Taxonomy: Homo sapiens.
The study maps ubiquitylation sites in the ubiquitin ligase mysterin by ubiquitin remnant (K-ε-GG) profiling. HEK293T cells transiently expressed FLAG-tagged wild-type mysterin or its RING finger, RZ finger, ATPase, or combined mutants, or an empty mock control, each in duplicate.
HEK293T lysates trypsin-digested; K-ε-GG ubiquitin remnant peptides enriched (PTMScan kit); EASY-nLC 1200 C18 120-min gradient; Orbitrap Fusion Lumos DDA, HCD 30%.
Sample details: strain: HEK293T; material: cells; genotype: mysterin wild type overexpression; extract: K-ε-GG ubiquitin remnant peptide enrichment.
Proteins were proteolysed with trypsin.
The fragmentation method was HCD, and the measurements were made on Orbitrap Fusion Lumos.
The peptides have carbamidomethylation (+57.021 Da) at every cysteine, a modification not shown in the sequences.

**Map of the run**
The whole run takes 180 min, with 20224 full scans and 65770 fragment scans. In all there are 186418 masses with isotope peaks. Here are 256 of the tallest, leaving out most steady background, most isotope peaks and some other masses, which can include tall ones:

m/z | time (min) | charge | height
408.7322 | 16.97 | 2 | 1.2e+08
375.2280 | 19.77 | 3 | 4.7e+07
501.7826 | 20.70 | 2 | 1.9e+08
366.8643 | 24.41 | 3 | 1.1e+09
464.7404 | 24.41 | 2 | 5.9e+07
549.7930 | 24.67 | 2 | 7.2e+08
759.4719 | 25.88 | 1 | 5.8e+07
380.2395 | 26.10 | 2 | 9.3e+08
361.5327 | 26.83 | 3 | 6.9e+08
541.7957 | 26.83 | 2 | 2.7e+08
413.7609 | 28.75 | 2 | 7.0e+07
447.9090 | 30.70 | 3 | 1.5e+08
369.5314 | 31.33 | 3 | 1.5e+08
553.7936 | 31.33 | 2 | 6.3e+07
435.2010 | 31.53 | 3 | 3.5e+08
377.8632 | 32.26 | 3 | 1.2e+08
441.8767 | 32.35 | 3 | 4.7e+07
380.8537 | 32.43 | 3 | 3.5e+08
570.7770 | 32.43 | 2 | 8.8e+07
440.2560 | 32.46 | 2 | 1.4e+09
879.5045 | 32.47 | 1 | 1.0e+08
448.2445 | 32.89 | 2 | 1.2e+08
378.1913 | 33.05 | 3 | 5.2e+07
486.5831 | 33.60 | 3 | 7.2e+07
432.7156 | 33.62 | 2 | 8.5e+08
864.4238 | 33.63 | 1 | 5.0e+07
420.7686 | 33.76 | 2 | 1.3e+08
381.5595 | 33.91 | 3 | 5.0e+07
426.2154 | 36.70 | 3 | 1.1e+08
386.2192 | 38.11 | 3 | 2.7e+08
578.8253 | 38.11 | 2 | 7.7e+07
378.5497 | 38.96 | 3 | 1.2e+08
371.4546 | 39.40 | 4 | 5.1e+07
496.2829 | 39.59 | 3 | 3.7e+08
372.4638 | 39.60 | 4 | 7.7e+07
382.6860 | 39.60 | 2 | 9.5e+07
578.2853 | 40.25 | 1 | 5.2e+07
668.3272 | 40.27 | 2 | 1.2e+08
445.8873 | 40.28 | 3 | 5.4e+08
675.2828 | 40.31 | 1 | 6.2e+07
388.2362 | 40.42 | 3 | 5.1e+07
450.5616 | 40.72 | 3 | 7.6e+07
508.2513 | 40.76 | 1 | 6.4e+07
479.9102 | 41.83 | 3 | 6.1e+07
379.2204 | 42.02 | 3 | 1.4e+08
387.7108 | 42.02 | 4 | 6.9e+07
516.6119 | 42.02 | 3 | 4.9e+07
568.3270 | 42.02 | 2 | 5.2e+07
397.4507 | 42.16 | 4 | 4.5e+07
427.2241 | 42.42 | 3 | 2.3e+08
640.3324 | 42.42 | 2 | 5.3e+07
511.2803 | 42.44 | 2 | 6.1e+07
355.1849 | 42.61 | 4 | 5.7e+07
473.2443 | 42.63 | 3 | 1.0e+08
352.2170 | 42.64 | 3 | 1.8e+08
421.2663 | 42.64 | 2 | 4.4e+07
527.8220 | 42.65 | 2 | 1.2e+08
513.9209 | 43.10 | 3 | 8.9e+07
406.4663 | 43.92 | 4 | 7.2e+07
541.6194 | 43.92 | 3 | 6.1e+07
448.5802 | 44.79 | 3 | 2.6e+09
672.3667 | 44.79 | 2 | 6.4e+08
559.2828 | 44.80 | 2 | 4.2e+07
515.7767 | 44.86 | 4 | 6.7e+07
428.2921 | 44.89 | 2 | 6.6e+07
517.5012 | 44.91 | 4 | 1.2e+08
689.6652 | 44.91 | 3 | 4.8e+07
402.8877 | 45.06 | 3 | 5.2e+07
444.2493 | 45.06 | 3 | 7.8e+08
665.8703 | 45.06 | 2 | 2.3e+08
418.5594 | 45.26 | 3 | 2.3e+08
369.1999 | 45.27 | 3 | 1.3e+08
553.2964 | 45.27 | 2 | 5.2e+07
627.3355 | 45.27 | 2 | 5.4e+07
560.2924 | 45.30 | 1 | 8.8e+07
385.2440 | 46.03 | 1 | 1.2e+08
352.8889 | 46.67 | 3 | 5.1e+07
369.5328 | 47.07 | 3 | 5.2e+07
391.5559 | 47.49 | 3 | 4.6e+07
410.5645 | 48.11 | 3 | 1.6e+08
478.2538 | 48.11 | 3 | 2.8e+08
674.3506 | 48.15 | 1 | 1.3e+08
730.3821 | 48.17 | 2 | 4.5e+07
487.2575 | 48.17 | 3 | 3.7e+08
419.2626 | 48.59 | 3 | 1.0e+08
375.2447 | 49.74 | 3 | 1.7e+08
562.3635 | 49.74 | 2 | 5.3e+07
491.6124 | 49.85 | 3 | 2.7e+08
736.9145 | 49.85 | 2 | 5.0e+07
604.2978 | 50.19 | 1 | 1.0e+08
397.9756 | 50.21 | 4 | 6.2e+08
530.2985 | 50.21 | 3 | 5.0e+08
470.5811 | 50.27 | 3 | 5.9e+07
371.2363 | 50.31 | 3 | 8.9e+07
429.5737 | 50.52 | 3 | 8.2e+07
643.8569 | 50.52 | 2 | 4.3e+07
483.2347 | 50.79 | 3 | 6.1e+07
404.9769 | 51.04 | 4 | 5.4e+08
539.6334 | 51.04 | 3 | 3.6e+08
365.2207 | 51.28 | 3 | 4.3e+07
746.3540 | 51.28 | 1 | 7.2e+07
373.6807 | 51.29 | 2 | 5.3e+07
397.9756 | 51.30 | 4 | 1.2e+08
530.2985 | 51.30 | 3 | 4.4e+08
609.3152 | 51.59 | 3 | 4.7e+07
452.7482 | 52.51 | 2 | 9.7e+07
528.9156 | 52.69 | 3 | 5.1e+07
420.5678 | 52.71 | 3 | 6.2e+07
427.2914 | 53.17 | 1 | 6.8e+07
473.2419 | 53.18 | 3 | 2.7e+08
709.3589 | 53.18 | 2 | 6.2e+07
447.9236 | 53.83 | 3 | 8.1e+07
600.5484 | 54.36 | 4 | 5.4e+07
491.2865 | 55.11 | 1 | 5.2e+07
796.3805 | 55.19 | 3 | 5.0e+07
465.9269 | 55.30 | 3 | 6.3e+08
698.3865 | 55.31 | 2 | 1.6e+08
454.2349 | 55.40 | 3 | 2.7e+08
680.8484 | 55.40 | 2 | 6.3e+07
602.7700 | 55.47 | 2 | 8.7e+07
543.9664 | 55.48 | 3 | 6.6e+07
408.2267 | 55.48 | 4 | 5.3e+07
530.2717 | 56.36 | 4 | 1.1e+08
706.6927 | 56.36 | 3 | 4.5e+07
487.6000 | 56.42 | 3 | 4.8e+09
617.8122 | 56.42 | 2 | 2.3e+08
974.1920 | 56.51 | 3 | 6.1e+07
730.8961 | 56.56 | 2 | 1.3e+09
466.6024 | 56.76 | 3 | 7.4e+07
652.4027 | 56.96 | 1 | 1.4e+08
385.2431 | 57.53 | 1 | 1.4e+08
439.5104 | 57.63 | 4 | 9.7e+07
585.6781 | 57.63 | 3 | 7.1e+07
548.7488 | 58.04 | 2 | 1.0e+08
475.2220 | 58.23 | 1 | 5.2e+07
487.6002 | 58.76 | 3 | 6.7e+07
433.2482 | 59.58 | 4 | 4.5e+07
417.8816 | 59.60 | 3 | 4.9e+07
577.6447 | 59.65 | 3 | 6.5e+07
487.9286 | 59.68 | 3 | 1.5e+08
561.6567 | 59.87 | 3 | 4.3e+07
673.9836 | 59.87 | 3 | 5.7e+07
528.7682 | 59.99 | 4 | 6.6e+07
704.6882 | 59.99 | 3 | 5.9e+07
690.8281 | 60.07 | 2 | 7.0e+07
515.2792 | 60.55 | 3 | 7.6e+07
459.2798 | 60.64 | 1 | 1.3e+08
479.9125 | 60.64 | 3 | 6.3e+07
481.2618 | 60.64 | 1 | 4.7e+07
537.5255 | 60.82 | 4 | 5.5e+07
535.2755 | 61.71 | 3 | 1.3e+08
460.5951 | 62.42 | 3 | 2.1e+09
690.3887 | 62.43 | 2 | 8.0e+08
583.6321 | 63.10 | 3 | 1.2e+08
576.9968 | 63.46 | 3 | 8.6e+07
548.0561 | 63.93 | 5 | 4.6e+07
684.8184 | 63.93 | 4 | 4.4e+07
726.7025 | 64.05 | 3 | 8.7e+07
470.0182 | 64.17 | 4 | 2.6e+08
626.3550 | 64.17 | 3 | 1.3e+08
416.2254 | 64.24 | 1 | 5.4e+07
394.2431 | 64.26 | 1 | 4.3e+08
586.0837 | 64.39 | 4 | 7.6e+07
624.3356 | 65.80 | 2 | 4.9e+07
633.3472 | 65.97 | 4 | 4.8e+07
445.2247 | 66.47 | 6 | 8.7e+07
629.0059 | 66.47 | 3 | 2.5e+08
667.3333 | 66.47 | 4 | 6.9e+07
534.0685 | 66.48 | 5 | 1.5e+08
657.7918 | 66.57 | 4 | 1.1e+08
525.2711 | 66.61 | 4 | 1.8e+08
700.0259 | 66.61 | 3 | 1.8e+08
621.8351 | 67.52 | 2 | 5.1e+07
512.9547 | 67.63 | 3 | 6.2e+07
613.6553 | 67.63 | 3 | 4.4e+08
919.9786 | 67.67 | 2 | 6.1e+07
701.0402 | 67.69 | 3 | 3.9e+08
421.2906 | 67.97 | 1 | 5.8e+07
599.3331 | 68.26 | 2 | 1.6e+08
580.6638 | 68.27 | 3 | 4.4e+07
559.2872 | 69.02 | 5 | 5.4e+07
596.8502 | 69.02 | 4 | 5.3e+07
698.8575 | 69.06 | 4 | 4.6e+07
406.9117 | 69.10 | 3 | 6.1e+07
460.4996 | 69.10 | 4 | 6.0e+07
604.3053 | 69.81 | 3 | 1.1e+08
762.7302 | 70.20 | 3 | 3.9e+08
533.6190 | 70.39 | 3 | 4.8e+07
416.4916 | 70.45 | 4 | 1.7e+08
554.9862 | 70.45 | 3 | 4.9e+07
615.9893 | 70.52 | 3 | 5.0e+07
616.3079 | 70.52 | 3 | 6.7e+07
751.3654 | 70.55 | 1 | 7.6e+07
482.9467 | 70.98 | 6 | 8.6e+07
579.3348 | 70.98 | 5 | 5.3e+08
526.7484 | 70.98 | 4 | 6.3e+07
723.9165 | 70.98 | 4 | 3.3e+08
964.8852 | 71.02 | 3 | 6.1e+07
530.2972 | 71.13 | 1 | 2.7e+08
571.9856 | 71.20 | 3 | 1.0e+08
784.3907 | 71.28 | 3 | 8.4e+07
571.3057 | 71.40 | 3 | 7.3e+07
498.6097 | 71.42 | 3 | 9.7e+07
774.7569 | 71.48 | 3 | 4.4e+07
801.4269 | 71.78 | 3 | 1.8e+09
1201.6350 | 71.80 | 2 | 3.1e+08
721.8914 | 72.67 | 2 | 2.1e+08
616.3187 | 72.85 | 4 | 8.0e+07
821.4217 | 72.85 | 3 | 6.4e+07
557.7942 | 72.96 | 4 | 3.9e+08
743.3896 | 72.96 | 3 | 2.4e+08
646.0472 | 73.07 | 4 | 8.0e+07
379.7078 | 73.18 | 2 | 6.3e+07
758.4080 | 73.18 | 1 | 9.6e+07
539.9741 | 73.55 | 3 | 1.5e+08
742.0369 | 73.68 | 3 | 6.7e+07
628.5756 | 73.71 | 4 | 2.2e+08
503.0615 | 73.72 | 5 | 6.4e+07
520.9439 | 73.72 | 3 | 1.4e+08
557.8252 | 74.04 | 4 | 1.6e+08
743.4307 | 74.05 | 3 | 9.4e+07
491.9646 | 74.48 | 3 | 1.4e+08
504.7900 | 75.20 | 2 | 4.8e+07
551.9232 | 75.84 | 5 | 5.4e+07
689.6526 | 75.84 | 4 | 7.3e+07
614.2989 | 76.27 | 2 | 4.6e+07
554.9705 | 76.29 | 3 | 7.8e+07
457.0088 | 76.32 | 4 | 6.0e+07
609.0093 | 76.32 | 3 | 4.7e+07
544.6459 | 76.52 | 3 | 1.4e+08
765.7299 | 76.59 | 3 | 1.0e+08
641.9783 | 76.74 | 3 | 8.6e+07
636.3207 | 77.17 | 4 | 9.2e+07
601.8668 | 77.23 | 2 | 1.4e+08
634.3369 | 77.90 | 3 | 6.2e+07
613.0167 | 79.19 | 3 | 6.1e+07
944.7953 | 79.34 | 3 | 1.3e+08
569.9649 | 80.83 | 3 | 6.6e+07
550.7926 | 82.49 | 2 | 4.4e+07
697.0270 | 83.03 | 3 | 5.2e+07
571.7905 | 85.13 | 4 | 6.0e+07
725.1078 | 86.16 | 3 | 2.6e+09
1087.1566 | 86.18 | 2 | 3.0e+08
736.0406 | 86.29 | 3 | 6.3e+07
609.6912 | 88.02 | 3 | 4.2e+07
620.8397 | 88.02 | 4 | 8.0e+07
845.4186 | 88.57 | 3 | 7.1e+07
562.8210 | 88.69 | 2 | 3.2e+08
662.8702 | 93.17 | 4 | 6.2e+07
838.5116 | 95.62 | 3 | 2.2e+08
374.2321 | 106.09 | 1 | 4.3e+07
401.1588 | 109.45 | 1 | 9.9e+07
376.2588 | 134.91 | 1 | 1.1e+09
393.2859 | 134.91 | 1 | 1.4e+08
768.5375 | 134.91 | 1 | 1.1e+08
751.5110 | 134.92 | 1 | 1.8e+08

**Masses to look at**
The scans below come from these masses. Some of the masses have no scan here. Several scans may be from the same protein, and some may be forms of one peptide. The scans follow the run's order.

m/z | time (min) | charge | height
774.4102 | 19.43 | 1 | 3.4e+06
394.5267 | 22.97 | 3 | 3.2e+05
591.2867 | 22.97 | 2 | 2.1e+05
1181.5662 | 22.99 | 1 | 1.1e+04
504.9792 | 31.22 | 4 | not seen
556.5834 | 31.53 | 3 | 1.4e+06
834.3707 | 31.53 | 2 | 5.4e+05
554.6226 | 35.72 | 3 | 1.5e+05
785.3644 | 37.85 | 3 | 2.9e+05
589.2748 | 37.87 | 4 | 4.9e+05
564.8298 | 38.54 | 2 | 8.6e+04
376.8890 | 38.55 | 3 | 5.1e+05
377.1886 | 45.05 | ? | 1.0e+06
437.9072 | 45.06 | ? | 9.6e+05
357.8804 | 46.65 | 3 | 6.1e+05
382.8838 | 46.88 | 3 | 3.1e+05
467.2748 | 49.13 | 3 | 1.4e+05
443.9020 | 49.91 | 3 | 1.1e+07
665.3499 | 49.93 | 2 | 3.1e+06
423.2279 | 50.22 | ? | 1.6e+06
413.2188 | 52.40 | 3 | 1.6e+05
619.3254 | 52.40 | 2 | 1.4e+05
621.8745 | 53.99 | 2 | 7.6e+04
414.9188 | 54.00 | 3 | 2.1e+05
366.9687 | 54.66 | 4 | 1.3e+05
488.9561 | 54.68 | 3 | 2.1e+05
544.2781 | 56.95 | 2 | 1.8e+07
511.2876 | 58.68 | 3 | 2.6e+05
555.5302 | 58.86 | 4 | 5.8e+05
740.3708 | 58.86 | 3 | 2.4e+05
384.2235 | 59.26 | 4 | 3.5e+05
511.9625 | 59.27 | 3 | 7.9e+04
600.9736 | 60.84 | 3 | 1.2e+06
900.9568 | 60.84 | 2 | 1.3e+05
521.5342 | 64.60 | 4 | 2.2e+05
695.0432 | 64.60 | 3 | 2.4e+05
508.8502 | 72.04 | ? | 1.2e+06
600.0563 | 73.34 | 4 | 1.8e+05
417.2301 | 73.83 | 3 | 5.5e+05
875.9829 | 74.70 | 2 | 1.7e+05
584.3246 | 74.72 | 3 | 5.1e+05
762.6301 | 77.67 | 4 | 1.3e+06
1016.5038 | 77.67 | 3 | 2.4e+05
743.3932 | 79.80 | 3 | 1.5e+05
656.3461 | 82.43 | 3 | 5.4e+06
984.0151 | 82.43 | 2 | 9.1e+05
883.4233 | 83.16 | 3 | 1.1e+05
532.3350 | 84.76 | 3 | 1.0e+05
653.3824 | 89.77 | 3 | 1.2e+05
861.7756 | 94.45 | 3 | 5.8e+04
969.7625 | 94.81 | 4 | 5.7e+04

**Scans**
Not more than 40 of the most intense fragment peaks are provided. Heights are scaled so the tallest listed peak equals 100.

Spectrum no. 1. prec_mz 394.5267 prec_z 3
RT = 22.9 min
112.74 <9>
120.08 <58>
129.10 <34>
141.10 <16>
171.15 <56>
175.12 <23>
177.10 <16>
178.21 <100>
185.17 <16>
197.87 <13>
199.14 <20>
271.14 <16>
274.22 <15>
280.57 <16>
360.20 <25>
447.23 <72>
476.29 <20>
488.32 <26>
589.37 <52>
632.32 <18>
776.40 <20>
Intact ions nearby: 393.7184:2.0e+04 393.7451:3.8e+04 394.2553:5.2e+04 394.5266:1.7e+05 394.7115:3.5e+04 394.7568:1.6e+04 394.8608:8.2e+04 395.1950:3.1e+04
Sequences that fit:
* SGFNSK[GG]SGQR	good
Peak labels:
y4	447.23
Imm-F	120.08
y3	360.20
y1	175.12
y6	776.40

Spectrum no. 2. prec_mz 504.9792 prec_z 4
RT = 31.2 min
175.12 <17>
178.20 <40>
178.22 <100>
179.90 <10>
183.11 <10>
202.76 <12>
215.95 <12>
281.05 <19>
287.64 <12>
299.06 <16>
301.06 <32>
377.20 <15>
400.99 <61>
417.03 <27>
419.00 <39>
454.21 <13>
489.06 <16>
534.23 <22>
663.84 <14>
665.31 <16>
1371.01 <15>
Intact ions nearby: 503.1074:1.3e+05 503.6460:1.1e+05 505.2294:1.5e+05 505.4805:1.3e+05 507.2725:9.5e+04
Sequences that fit:
* K[GG]DEFSTKCNQTDHHR	tentative
* KDEFSTK[GG]CNQTDHHR	speculative
Peak labels, assuming the first:
y8^2	534.23
y1	175.12
y5	665.31
y7^2	454.21

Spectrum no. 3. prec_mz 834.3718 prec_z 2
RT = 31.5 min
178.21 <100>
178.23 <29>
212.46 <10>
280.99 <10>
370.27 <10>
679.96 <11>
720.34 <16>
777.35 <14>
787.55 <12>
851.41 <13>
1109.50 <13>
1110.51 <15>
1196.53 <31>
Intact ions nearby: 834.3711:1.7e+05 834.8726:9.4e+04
Sequences that fit:
* NDK[GG]SEEEQSSSSVK	good
Peak labels:
y11	1196.53
y10 iso1	1110.51
y13^2	777.35
y10	1109.50
y8	851.41

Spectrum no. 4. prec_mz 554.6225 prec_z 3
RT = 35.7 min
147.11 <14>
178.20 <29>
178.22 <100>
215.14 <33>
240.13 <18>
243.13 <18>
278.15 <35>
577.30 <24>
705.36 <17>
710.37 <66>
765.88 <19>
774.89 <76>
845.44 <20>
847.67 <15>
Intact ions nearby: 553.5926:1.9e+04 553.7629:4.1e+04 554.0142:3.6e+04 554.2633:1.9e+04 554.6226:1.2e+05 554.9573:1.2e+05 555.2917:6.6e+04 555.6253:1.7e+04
Sequences that fit:
* IEK[GG]EQSKQAVEMK	fair
* IEKEQSK[GG]QAVEMK	speculative
Peak labels, assuming the first:
y12^2	774.89
y11^2	710.37
y2	278.15
a2	215.14
y5	577.30
y12-H2O^2	765.88
b2	243.13
y6	705.36
y1	147.11

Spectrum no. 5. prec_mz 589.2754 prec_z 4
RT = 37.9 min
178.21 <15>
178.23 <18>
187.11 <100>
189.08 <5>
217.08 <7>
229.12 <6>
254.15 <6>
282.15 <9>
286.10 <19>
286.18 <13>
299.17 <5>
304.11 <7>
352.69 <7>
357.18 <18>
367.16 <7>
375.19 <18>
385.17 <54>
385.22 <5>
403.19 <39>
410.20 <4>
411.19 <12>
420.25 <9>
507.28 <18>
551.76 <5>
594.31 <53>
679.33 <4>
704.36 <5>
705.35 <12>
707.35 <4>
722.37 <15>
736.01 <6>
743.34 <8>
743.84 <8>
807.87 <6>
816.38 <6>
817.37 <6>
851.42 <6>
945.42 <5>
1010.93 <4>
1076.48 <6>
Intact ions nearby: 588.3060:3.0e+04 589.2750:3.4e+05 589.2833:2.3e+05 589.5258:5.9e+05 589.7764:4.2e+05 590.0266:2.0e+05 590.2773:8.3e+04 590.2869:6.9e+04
Sequences that fit:
* QAVEMKNDK[GG]SEEEQSSSSVK	tentative
* QAVEMK[GG]NDKSEEEQSSSSVK	tentative
Peak labels, assuming the first:
y6	594.31
y5	507.28
y7	722.37
y7-NH3	705.35
b4-NH3	411.19
b3-NH3	282.15
y4	420.25
b12-NH3^2	743.84
b12-H2O^2	743.34
y7-H2O^2	352.69
y8	851.42
b13-H2O^2	807.87
b3	299.17
y7-H2O	704.36
b4-H2O	410.20

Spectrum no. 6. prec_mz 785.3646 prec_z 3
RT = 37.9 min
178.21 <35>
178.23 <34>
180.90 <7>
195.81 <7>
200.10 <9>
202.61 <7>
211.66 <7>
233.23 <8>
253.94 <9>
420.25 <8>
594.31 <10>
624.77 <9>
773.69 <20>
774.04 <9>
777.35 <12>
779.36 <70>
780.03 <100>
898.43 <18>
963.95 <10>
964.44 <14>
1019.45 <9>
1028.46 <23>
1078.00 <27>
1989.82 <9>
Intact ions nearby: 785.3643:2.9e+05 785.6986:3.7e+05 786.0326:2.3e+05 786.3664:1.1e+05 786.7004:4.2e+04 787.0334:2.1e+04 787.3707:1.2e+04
Sequences that fit:
* QAVEMK[GG]NDKSEEEQSSSSVK	good
Peak labels:
p-H2O^3	779.36
y18^2	1078.00
y17^2	1028.46
y15^2	898.43
y16^2 iso1	964.44
y14^2	777.35
y16^2	963.95
y6	594.31
y17-H2O^2	1019.45
b2	200.10
y4	420.25

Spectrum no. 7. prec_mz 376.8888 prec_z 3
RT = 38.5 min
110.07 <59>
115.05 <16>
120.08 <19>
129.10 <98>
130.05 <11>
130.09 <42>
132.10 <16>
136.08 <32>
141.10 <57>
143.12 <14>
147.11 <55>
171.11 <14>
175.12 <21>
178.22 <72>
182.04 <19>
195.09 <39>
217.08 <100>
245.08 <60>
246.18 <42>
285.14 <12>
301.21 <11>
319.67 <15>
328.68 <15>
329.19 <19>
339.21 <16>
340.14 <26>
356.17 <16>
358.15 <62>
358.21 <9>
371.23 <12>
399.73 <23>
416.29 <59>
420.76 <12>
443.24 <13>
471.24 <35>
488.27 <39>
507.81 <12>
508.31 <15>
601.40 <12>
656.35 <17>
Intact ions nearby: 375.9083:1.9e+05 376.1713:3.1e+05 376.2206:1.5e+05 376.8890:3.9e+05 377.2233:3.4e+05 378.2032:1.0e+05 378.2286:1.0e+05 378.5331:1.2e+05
Sequences that fit:
* HGYIK[GG]GIVK	firm
Peak labels:
y1-H2O	129.10
b3	358.15
Imm-H	110.07
y4	416.29
y1	147.11
y1-NH3	130.09
y2	246.18
b2	195.09
b4	471.24
Imm-Y	136.08
b3-H2O	340.14

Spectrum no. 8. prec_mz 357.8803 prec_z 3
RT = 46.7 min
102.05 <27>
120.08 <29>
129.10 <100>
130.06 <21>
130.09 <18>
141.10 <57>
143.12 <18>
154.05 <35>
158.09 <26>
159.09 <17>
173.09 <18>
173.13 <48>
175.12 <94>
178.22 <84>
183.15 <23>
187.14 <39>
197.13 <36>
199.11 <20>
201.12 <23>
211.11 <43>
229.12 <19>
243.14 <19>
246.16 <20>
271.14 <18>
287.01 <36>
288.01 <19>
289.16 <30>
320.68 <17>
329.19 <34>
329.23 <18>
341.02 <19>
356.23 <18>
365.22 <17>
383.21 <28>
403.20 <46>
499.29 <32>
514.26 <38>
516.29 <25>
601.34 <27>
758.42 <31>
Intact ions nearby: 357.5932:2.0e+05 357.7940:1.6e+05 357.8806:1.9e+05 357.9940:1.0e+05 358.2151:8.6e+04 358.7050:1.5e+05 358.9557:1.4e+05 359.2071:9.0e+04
Sequences that fit: unassigned

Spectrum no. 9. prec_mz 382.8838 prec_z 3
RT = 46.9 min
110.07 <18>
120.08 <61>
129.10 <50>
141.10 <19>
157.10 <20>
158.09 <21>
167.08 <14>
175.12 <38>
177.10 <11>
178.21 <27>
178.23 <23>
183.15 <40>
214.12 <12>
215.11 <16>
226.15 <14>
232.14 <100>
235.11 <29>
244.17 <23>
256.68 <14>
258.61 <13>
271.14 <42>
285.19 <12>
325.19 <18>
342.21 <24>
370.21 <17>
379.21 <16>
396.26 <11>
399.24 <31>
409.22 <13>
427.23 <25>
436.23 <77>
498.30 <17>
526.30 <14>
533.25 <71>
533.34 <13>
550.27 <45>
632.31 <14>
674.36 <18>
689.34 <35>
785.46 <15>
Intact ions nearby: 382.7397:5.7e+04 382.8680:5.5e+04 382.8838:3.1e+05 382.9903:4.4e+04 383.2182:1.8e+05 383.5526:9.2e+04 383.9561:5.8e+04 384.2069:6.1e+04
Sequences that fit:
* VK[GG]VGVNGFGR	firm
Peak labels:
y2	232.14
y4	436.23
y5-NH3	533.25
Imm-F	120.08
internal-VG-CO	129.10
y5	550.27
internal-GVN	271.14
y1	175.12
y7-NH3	689.34
internal-K[GG]VG	399.24
b2	342.21
y1-NH3	158.09
internal-VG	157.10
b2-NH3	325.19
b4	498.30
internal-VGVN	370.21
y2-NH3	215.11
y3	379.21
y6-NH3	632.31
internal-VN	214.12

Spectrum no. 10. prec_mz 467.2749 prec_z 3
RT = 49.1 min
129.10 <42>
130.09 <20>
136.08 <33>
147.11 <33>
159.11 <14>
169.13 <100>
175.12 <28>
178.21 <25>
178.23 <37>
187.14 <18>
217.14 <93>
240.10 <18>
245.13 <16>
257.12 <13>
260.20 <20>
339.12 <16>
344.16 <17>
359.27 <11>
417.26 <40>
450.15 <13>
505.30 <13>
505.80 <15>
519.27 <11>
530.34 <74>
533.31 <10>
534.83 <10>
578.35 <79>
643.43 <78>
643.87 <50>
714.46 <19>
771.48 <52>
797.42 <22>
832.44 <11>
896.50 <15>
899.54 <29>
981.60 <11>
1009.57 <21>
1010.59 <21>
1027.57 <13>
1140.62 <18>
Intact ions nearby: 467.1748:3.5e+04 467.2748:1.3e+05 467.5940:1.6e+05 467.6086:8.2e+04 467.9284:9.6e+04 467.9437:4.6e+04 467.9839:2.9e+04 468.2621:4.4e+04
Sequences that fit:
* IMSVK[GG]RPDVLK	firm
Peak labels:
a2	217.14
y9^2	578.35
y10^2	643.87
y1-H2O	129.10
y1	147.11
y2	260.20
y1-NH3	130.09
b9	1140.62
b2	245.13
y3	359.27
y8^2	534.83

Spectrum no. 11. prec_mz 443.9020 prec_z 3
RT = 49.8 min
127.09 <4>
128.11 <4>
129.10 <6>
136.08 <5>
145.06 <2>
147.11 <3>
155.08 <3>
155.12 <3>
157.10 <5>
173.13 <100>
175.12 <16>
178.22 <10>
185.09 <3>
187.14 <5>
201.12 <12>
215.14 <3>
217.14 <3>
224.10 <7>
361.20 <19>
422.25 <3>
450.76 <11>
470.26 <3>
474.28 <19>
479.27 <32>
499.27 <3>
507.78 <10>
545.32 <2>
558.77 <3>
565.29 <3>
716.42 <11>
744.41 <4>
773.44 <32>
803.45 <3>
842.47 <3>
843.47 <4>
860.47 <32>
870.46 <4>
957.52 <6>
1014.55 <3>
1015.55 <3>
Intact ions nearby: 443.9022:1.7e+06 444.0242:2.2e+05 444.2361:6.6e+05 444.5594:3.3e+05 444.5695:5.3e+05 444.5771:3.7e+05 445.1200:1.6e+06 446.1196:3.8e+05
Sequences that fit:
* TVDGPSGK[GG]LWR	firm
Peak labels:
a2	173.13
y5	773.44
y6	860.47
y7^2	479.27
y3	474.28
y2	361.20
y1	175.12
b2	201.12
y4	716.42
y8^2	507.78
y7	957.52
internal-PS-CO	157.10
internal-GP-CO	127.09
y6-H2O	842.47
y9^2	565.29
internal-GP	155.08
y8 iso1	1015.55
internal-PS	185.09
y8	1014.55
y7-H2O^2	470.26
internal-SG	145.06

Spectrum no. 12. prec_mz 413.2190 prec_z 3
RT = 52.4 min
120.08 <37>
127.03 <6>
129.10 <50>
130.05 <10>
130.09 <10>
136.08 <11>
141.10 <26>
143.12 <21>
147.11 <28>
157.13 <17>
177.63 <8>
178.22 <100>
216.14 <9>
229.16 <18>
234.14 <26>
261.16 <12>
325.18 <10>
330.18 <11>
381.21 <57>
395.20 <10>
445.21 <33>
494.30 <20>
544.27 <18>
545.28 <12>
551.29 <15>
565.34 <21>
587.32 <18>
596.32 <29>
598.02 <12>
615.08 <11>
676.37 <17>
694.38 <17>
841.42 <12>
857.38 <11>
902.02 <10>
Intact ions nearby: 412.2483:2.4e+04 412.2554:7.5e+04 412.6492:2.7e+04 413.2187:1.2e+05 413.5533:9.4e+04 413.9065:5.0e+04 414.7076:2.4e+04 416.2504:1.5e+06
Sequences that fit:
* K[GG]SDVEAIFSK	firm
Peak labels:
y3	381.21
y1-H2O	129.10
Imm-F	120.08
b3	445.21
y1	147.11
y2	234.14
y5	565.34
y4	494.30
b4	544.27
y6	694.38
y6-H2O	676.37
b2	330.18
y1-NH3	130.09
y2-H2O	216.14

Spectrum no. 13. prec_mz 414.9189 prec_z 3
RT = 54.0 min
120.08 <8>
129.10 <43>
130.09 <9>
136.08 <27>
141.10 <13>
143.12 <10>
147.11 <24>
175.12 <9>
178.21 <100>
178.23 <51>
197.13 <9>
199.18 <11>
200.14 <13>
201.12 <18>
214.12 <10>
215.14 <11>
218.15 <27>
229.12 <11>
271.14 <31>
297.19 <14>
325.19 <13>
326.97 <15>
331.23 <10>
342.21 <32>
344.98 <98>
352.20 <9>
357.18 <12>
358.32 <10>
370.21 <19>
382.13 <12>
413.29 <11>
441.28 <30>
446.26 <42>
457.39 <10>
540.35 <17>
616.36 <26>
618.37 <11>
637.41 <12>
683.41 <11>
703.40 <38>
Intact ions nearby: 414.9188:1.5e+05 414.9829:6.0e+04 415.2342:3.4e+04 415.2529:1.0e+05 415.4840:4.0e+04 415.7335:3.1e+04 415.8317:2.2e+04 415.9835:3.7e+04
Sequences that fit:
* VK[GG]VVSGIDLAK	firm
Peak labels:
y1-H2O	129.10
y4	446.26
y7	703.40
b2	342.21
b3	441.28
y2	218.15
y6	616.36
y1	147.11
y2-NH3	201.12
b4	540.35
b2-NH3	325.19
y2-H2O	200.14
a3	413.29
y3	331.23
y7^2	352.20
y1-NH3	130.09

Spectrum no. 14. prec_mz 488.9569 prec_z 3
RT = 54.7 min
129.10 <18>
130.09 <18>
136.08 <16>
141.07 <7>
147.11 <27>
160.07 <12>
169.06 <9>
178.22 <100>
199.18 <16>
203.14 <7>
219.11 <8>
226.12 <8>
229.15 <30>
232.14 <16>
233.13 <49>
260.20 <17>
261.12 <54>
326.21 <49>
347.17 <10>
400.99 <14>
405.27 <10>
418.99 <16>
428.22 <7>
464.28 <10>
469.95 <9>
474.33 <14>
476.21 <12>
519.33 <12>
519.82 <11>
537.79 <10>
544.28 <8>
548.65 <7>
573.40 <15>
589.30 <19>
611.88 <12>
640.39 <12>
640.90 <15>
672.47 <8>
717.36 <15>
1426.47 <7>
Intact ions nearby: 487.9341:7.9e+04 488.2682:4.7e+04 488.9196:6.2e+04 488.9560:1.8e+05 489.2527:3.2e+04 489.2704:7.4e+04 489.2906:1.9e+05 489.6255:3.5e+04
Sequences that fit:
* ANK[GG]LDHVVTIIK	firm
Peak labels:
y4-NH3^2	229.15
y1	147.11
y1-H2O	129.10
y1-NH3	130.09
y2	260.20
y10^2 iso1	640.90
y5	573.40
y4	474.33
y10^2	640.39
y9^2	519.33
b9-H2O^2	537.79
y7^2	405.27
b2-NH3	169.06
y6	672.47
b3	428.22

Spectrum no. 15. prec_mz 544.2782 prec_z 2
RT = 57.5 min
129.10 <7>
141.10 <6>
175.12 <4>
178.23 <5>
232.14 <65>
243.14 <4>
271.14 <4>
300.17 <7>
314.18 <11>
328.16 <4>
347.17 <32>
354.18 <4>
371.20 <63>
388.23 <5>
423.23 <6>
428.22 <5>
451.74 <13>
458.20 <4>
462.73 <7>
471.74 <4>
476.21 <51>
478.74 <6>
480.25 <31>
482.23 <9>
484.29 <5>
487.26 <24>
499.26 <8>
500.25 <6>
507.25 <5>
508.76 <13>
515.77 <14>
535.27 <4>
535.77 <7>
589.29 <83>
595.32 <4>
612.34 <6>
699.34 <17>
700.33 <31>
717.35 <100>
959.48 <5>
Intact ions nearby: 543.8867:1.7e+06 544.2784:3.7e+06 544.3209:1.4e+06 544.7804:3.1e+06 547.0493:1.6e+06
Sequences that fit:
* K[GG]AGDALNER	speculative
* AGVQKEGENR	speculative
Peak labels, assuming the first:
y6	717.35
b3	371.20
y6-NH3	700.33
y6-H2O	699.34
b2	314.18
p-NH3^2	535.77
p-H2O^2	535.27
b3-NH3	354.18
y1	175.12

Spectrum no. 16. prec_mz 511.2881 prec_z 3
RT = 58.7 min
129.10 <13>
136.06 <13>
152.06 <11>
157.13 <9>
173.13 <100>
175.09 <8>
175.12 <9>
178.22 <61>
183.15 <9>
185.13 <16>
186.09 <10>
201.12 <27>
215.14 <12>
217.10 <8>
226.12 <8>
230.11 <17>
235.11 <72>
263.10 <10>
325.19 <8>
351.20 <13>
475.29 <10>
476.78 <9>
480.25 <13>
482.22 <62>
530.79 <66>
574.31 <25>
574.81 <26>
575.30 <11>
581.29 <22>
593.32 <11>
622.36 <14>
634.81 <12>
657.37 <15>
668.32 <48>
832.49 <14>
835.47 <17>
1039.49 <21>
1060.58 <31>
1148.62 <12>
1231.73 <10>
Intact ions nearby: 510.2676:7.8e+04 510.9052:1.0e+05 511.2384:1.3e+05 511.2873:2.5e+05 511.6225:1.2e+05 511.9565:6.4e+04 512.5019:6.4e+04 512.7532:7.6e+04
Sequences that fit:
* TVLASPQK[GG]IEGFK	firm
Peak labels:
a2	173.13
y8^2	530.79
y8	1060.58
b2	201.12
y9^2 iso1	574.81
y9^2	574.31
y6	835.47
y11-H2O^2	657.37
y1-H2O	129.10
y3	351.20
y4	480.25
y5	593.32

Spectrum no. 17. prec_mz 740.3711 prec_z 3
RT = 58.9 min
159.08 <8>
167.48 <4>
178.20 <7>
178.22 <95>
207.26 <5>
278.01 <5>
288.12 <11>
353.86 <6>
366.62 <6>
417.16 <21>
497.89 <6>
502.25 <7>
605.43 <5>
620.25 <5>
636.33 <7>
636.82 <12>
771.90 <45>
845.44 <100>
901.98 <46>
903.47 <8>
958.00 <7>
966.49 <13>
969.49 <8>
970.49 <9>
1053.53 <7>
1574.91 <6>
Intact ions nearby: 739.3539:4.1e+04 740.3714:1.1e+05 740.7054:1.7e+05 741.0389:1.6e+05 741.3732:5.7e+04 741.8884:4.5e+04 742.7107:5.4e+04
Sequences that fit:
* TGEEIFGTIGMRPNAK[GG]NNR	good
Peak labels:
y14^2	845.44
y15^2	901.98
y13^2	771.90
b4	417.16
y16^2	966.49
b3	288.12
b2	159.08
y16-NH3^2	958.00
y10^2	636.33

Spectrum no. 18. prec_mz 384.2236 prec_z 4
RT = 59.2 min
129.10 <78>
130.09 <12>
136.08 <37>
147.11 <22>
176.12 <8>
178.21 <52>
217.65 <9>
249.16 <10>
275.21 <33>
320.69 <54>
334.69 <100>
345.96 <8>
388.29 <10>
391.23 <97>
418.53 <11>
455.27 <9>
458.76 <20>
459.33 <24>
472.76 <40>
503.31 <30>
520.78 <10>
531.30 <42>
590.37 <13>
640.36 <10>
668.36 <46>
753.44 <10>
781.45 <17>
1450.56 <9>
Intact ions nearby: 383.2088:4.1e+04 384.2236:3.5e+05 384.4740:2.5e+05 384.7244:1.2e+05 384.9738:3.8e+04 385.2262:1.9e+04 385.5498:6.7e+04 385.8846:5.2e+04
Sequences that fit:
* RLNFHLYMALKK	firm
Peak labels:
b5^2	334.69
b6^2	391.23
y1-H2O	129.10
b5	668.36
b4	531.30
b7^2	472.76
Imm-Y	136.08
y2	275.21
a4	503.31
y4	459.33
y1	147.11
b6	781.45
y5	590.37
y1-NH3	130.09
y6	753.44
y3	388.29

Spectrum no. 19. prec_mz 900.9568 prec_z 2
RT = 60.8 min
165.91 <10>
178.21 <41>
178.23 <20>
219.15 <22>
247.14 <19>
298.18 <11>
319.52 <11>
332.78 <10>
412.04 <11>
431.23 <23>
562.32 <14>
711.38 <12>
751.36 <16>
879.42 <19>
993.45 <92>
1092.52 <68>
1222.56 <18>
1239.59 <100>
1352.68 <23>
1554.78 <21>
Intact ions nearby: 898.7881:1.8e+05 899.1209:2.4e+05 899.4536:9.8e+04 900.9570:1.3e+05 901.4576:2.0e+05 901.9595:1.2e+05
Sequences that fit:
* FVTTLFVNQSSK[GG]CR	firm
Peak labels:
y9	1239.59
y7	993.45
y8	1092.52
b4-H2O	431.23
y10	1352.68
a2	219.15
y12	1554.78
b2	247.14
y6	879.42
y9-NH3	1222.56
y5	751.36
b5	562.32

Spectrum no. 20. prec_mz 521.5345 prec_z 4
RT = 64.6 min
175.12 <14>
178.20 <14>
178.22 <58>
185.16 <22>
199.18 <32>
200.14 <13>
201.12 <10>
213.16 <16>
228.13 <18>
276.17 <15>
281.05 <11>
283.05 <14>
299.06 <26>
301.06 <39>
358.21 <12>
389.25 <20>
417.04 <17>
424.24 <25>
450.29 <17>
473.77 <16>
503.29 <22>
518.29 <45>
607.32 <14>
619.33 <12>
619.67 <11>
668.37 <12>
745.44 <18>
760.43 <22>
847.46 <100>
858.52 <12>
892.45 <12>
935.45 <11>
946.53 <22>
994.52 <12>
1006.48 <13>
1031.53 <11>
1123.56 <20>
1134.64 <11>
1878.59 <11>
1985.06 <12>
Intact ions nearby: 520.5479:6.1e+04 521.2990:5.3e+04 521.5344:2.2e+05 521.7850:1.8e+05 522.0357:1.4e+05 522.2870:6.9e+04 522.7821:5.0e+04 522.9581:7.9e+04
Sequences that fit:
* LNLEHIATSSAVSK[GG]ELTR	firm
Peak labels:
y6	847.46
y4	518.29
y6^2	424.24
y5	760.43
y7	946.53
y3	389.25
b2	228.13
y7^2	473.77
y2	276.17
y1	175.12
b5	607.32
a2	200.14
y16^3	619.33

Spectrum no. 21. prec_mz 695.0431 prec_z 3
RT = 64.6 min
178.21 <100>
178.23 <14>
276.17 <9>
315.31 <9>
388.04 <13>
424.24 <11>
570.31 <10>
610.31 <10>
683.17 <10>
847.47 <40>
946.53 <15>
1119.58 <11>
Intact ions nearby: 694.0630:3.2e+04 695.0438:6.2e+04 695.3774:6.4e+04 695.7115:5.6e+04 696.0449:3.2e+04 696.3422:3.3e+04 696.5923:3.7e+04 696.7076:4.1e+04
The same neutral mass as scan 20, in a different charge state and at about the same time. Recurring here: that scan's y2, y6, y6^2 and y7.
Sequences that fit:
* LNLEHIATSSAVSK[GG]ELTR	tentative
Peak labels:
y6	847.47
y7	946.53
y6^2	424.24
b11-H2O	1119.58
b12-NH3^2	610.31
y2	276.17

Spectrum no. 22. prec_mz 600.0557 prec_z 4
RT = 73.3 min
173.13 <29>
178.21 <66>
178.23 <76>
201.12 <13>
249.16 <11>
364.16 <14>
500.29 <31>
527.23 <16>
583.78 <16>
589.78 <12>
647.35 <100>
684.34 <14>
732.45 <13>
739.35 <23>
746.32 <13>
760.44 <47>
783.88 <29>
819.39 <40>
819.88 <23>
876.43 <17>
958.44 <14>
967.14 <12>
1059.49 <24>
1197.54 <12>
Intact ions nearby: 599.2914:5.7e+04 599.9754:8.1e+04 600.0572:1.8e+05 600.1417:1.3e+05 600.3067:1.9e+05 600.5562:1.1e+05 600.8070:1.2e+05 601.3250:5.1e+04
Sequences that fit:
* RTELFIAAEGIHTGQFVYCGK	good
Peak labels:
b5	647.35
b6	760.44
y15^2	819.39
b4	500.29
y14^2	783.88
y9	1059.49
y13-H2O^2	739.35
y4	527.23
y3	364.16
y8	958.44
y10-H2O^2	589.78

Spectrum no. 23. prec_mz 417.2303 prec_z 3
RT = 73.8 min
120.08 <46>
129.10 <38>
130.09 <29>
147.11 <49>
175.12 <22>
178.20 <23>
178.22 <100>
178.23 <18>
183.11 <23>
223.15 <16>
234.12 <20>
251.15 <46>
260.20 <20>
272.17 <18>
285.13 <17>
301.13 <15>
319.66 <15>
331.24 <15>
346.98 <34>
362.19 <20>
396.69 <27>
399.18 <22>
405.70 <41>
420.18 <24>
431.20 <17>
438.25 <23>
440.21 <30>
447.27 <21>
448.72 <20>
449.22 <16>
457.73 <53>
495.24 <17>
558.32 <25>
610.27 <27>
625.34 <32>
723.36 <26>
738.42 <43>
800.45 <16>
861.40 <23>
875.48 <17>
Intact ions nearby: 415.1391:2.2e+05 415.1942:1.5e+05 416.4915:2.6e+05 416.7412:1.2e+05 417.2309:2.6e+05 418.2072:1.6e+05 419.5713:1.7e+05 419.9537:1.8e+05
Sequences that fit:
* LNFHLYMALK	firm
Peak labels:
y1	147.11
Imm-F	120.08
y6	738.42
y1-H2O	129.10
b5	625.34
y1-NH3	130.09
y7^2	438.25
internal-NFH	399.18
y2	260.20
b4-NH3	495.24
y7	875.48
y3	331.24

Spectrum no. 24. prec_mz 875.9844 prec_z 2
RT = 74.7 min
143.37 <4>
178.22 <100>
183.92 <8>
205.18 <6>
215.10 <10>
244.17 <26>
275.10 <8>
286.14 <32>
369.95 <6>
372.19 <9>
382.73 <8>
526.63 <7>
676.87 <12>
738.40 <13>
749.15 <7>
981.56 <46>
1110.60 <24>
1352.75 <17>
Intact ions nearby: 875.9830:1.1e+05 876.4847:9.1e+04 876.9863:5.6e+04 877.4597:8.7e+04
Sequences that fit:
* DVAIK[GG]EPLVDVVDPK	good
Peak labels:
y9	981.56
b3	286.14
y2	244.17
y10	1110.60
y11	1352.75
y11^2	676.87
b2	215.10
internal-K[GG]E	372.19

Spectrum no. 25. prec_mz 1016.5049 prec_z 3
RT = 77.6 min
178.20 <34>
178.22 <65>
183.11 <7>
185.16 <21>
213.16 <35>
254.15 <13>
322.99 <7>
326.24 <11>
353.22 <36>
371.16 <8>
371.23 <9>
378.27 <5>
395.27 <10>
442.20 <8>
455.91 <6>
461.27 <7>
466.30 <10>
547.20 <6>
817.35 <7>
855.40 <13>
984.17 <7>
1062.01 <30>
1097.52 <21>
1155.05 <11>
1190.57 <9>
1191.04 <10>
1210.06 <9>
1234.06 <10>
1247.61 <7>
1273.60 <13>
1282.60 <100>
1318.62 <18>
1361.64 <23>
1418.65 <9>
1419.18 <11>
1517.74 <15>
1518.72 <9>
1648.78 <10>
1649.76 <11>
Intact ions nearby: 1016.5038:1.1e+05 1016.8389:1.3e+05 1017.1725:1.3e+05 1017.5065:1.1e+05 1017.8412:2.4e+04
Sequences that fit:
* VIISAPSADAPMFVMGVNHEK[GG]YDNSLK	firm
Peak labels:
y22^2	1282.60
b2	213.16
y17^2	1062.01
y10	1361.64
y18^2	1097.52
a2	185.16
y12	1517.74
y22-H2O^2	1273.60
y19^2	1155.05
b3	326.24
y13	1648.78
b5-H2O	466.30
y21^2	1234.06
b4-H2O	395.27
y20^2	1190.57
internal-PSAD	371.16
internal-PSADA	442.20
y4	461.27
y9	1247.61

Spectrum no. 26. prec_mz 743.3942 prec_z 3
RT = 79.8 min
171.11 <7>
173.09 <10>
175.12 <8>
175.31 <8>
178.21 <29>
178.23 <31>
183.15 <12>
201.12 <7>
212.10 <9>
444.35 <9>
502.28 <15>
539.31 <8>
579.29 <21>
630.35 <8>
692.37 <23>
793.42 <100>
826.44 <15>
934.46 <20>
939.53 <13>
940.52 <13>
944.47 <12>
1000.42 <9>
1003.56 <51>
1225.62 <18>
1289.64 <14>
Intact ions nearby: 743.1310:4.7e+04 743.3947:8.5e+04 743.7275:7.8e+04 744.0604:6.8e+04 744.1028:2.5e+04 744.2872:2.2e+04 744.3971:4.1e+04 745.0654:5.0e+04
Sequences that fit:
* AENGK[GG]LVIN[Deamidated]GNPITIFQER	fair
* AENGK[GG]LVINGN[Deamidated]PITIFQER	speculative
Peak labels, assuming the first:
y6	793.42
y8	1003.56
y5	692.37
y4	579.29
b11	1225.62
y8^2	502.28
b7	826.44
y11	1289.64
b8	939.53
a2	173.09
internal-NP	212.10
y1	175.12

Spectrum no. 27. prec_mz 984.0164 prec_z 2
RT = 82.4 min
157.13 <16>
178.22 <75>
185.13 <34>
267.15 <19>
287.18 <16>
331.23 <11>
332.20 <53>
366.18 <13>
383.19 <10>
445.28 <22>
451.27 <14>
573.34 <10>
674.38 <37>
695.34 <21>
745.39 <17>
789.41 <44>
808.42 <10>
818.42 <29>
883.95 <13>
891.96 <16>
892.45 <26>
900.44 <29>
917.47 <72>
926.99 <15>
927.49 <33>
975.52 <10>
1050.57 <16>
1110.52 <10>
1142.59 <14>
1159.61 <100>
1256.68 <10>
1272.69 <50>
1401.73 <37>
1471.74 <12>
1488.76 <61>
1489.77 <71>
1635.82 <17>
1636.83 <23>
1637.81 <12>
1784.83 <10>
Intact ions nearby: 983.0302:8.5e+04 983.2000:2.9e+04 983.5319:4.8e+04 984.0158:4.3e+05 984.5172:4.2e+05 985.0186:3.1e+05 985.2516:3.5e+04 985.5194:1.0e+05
Sequences that fit:
* IAFFSELK[GG]QDTQNALK	firm
Peak labels:
y9	1159.61
y8	917.47
y12 iso1	1489.77
y12	1488.76
b3	332.20
y10	1272.69
y7	789.41
y6	674.38
y11	1401.73
b2	185.13
y8-NH3	900.44
y13^2	818.42
y14^2 iso1	892.45
y13 iso1	1636.83
y4	445.28
b6	695.34
y13	1635.82
b8	1050.57
a2	157.13
y14^2	891.96
y9-NH3	1142.59
internal-AFF	366.18
y12-NH3	1471.74
y3	331.23
y5	573.34
b7	808.42

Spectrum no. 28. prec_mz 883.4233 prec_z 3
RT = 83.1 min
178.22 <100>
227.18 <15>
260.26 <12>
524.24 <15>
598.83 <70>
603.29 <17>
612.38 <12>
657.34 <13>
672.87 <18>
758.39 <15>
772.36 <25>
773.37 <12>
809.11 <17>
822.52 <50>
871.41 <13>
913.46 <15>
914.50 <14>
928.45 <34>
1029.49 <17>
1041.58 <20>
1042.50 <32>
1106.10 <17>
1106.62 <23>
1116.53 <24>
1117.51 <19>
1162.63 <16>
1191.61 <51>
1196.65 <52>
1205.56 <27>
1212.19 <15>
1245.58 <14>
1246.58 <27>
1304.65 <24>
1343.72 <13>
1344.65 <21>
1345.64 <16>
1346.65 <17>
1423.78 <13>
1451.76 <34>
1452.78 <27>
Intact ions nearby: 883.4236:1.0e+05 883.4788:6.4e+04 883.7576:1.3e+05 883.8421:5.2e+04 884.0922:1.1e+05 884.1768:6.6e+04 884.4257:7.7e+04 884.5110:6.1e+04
Sequences that fit:
* IK[GG]WGDAGAEYVVESTGVFTTM[Oxidation]EK	firm
Peak labels:
y8	928.45
b9	1042.50
b10	1205.56
y6	772.36
b11	1304.65
y10	1116.53
y12	1344.65
y9	1029.49
b10^2	603.29
b8	913.46
y4	524.24
y11	1245.58
y7	871.41

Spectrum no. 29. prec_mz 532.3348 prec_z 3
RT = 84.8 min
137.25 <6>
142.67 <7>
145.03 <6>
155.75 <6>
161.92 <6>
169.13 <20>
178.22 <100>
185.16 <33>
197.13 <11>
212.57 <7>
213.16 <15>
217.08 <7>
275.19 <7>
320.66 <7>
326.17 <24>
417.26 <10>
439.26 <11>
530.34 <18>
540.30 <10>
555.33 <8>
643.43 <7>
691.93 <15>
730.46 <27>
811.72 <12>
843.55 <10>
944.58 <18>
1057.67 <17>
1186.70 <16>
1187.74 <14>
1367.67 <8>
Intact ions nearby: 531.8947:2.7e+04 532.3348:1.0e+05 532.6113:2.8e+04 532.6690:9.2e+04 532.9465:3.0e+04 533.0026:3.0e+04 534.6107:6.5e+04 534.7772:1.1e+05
Sequences that fit:
* IVPVEITISLLK[GG]R	firm
Peak labels:
a2	185.16
y5	730.46
internal-PVE	326.17
internal-VP-CO	169.13
y3	530.34
y7	944.58
y8	1057.67
y9	1186.70
b2	213.16
y11^2	691.93
internal-VP	197.13
internal-PVEI	439.26
internal-PVEIT	540.30
y6	843.55
y2	417.26
y4	643.43

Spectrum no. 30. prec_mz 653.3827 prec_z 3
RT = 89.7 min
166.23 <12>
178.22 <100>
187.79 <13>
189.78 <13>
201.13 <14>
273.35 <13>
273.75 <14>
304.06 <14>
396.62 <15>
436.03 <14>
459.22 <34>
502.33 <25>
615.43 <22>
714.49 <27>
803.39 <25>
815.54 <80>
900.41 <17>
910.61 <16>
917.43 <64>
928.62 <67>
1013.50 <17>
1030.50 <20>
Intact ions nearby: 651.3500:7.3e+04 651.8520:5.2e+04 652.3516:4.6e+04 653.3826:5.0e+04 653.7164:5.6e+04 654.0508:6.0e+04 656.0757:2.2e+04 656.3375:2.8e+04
Sequences that fit:
* IPVDTYNNILTVLK[GG]LK	good
Peak labels:
y6	815.54
y7	928.62
b8	917.43
y5	714.49
b7	803.39
y3	502.33
y4	615.43
b9-NH3	1013.50
b8-NH3	900.41
y7-H2O	910.61
internal-TV	201.13

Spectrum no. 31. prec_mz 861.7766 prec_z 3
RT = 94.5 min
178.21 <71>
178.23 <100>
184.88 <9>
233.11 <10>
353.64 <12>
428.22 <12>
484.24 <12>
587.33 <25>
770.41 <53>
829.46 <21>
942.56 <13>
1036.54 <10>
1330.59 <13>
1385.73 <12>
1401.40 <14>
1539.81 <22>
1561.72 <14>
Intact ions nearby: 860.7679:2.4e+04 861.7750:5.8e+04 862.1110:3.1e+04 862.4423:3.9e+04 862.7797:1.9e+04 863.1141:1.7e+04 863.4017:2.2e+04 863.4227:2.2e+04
Sequences that fit:
* GEPGGILCFLPGWQEIK[GG]GVQQR	tentative
Peak labels:
y12^2	770.41
y5	587.33
y12	1539.81
y6	829.46
y7	942.56
y10	1385.73

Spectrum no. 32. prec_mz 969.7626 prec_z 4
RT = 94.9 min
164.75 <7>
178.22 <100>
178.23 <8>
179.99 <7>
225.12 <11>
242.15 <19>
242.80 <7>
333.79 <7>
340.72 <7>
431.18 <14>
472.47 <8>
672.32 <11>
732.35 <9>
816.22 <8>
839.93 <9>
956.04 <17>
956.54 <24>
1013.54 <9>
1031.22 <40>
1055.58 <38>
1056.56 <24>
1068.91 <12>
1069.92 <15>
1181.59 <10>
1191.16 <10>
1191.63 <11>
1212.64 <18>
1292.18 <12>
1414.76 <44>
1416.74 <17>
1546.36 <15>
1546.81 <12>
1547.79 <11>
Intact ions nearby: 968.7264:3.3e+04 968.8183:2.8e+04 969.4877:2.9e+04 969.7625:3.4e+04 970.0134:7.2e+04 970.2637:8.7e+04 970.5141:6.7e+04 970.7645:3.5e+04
Sequences that fit:
* LQSDDILPLGK[GG]DSGPLSDPITGKPYVPLLEAEEVR	tentative
Peak labels:
y12	1414.76
y28^3	1031.22
y9	1055.58
y17^2 iso1	956.54
b2	242.15
y17^2	956.04
internal-SDDI	431.18
y29^3	1068.91
b2-NH3	225.12
b6	672.32
y6	732.35

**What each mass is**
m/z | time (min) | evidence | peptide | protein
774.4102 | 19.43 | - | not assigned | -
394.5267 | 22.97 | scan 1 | SGFNSK[GG]SGQR | HNRNPC
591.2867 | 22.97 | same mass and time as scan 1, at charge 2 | SGFNSK[GG]SGQR | HNRNPC
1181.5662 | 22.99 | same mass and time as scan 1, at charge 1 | SGFNSK[GG]SGQR | HNRNPC
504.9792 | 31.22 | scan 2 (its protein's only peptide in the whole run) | K[GG]DEFSTKCNQTDHHR (site uncertain) | FBXO31 (rests on one peptide)
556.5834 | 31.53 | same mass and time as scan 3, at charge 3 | NDK[GG]SEEEQSSSSVK | HNRNPC
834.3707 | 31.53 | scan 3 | NDK[GG]SEEEQSSSSVK | HNRNPC
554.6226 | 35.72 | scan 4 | IEK[GG]EQSKQAVEMK (site uncertain) | HNRNPC
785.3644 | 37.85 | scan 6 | QAVEMK[GG]NDKSEEEQSSSSVK | HNRNPC
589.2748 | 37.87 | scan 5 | QAVEMKNDK[GG]SEEEQSSSSVK (site uncertain) | HNRNPC
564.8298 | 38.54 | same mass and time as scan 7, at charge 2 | HGYIK[GG]GIVK | RPL8
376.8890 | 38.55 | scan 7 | HGYIK[GG]GIVK | RPL8
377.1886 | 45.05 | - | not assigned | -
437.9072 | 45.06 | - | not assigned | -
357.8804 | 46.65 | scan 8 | not assigned | -
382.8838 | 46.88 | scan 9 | VK[GG]VGVNGFGR | GAPDH
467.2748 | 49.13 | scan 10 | IMSVK[GG]RPDVLK | NEDD4L
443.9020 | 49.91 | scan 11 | TVDGPSGK[GG]LWR | GAPDH
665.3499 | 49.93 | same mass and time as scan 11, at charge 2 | TVDGPSGK[GG]LWR | GAPDH
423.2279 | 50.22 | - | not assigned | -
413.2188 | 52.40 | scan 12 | K[GG]SDVEAIFSK | HNRNPC (or a close relative)
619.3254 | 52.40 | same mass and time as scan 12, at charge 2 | K[GG]SDVEAIFSK | HNRNPC (or a close relative)
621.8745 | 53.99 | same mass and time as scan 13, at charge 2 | VK[GG]VVSGIDLAK | NEDD4L
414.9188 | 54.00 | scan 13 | VK[GG]VVSGIDLAK | NEDD4L
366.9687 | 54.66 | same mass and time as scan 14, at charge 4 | ANK[GG]LDHVVTIIK | PRMT1
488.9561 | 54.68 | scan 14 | ANK[GG]LDHVVTIIK | PRMT1
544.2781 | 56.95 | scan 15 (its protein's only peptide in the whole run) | K[GG]AGDALNER (only a guess) | NEB, if the peptide is right (rests on one peptide)
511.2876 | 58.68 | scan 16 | TVLASPQK[GG]IEGFK | AMD1
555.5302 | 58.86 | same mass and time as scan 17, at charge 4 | TGEEIFGTIGMRPNAK[GG]NNR | PRMT1
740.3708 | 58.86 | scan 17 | TGEEIFGTIGMRPNAK[GG]NNR | PRMT1
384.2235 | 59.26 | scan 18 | RLNFHLYMALKK | BYSL
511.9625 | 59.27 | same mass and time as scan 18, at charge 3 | RLNFHLYMALKK | BYSL
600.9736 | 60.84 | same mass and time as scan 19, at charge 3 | FVTTLFVNQSSK[GG]CR | AMD1
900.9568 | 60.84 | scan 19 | FVTTLFVNQSSK[GG]CR | AMD1
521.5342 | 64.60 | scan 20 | LNLEHIATSSAVSK[GG]ELTR | VPS35
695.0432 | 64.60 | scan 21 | LNLEHIATSSAVSK[GG]ELTR (uncertain) | VPS35, if the peptide is right
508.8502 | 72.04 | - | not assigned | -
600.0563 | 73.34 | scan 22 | RTELFIAAEGIHTGQFVYCGK | RPL8
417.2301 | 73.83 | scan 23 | LNFHLYMALK | BYSL
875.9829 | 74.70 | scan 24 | DVAIK[GG]EPLVDVVDPK | PRMT1
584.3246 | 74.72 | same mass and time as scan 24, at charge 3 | DVAIK[GG]EPLVDVVDPK | PRMT1
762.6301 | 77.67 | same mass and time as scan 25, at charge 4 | VIISAPSADAPMFVMGVNHEK[GG]YDNSLK | GAPDH
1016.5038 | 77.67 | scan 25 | VIISAPSADAPMFVMGVNHEK[GG]YDNSLK | GAPDH
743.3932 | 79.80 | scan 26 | AENGK[GG]LVIN[Deamidated]GNPITIFQER (uncertain) | GAPDH
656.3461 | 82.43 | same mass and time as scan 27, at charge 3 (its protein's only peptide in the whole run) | IAFFSELK[GG]QDTQNALK | TRAPPC11 (rests on one peptide)
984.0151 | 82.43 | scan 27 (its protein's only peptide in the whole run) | IAFFSELK[GG]QDTQNALK | TRAPPC11 (rests on one peptide)
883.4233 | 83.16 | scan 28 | IK[GG]WGDAGAEYVVESTGVFTTM[Oxidation]EK | GAPDH
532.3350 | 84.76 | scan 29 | IVPVEITISLLK[GG]R | CMPK1
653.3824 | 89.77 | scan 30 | IPVDTYNNILTVLK[GG]LK | VPS35
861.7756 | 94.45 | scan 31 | GEPGGILCFLPGWQEIK[GG]GVQQR (uncertain) | DHX30, if the peptide is right
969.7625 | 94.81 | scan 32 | LQSDDILPLGK[GG]DSGPLSDPITGKPYVPLLEAEEVR (uncertain) | DHX30, if the peptide is right

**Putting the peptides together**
- Scans 1, 3, 4, 5, 6 and 12: 5 peptides of Heterogeneous nuclear ribonucleoproteins C1/C2 (HNRNPC, P07910). These scans cover residues 30-39, 171-180 and 217-243 of its 306 residues. 1 of the peptides could also come from a close relative.
- Scans 7 and 22: 2 peptides of Large ribosomal subunit protein uL2 (RPL8, P62917). These scans cover residues 38-46 and 72-92 of its 257 residues.
- Scans 9, 11, 25, 26 and 28: 5 peptides of Glyceraldehyde-3-phosphate dehydrogenase (GAPDH, P04406). These scans cover residues 4-13, 62-80, 85-107, 119-145 and 187-197 of its 335 residues.
- Scans 10 and 13: 2 peptides of E3 ubiquitin-protein ligase NEDD4-like (NEDD4L, Q96PU5). These scans cover residues 24-34 and 635-645 of its 975 residues.
- Scans 14, 17 and 24: 3 peptides of Protein arginine N-methyltransferase 1 (PRMT1, Q99873). These scans cover residues 132-143, 229-243 and 327-345 of its 371 residues.
- Scans 16 and 19: 2 peptides of S-adenosylmethionine decarboxylase proenzyme (AMD1, P17707). These scans cover residues 280-306 of its 334 residues.
- Scans 18 and 23: 2 peptides of Bystin (BYSL, Q13895). These scans cover residues 267-278 of its 437 residues.
- Scans 20 and 30: 2 peptides of Vacuolar protein sorting-associated protein 35 (VPS35, Q96QK1). These scans cover residues 383-400 and 404-419 of its 796 residues. Scan 21 may belong here too.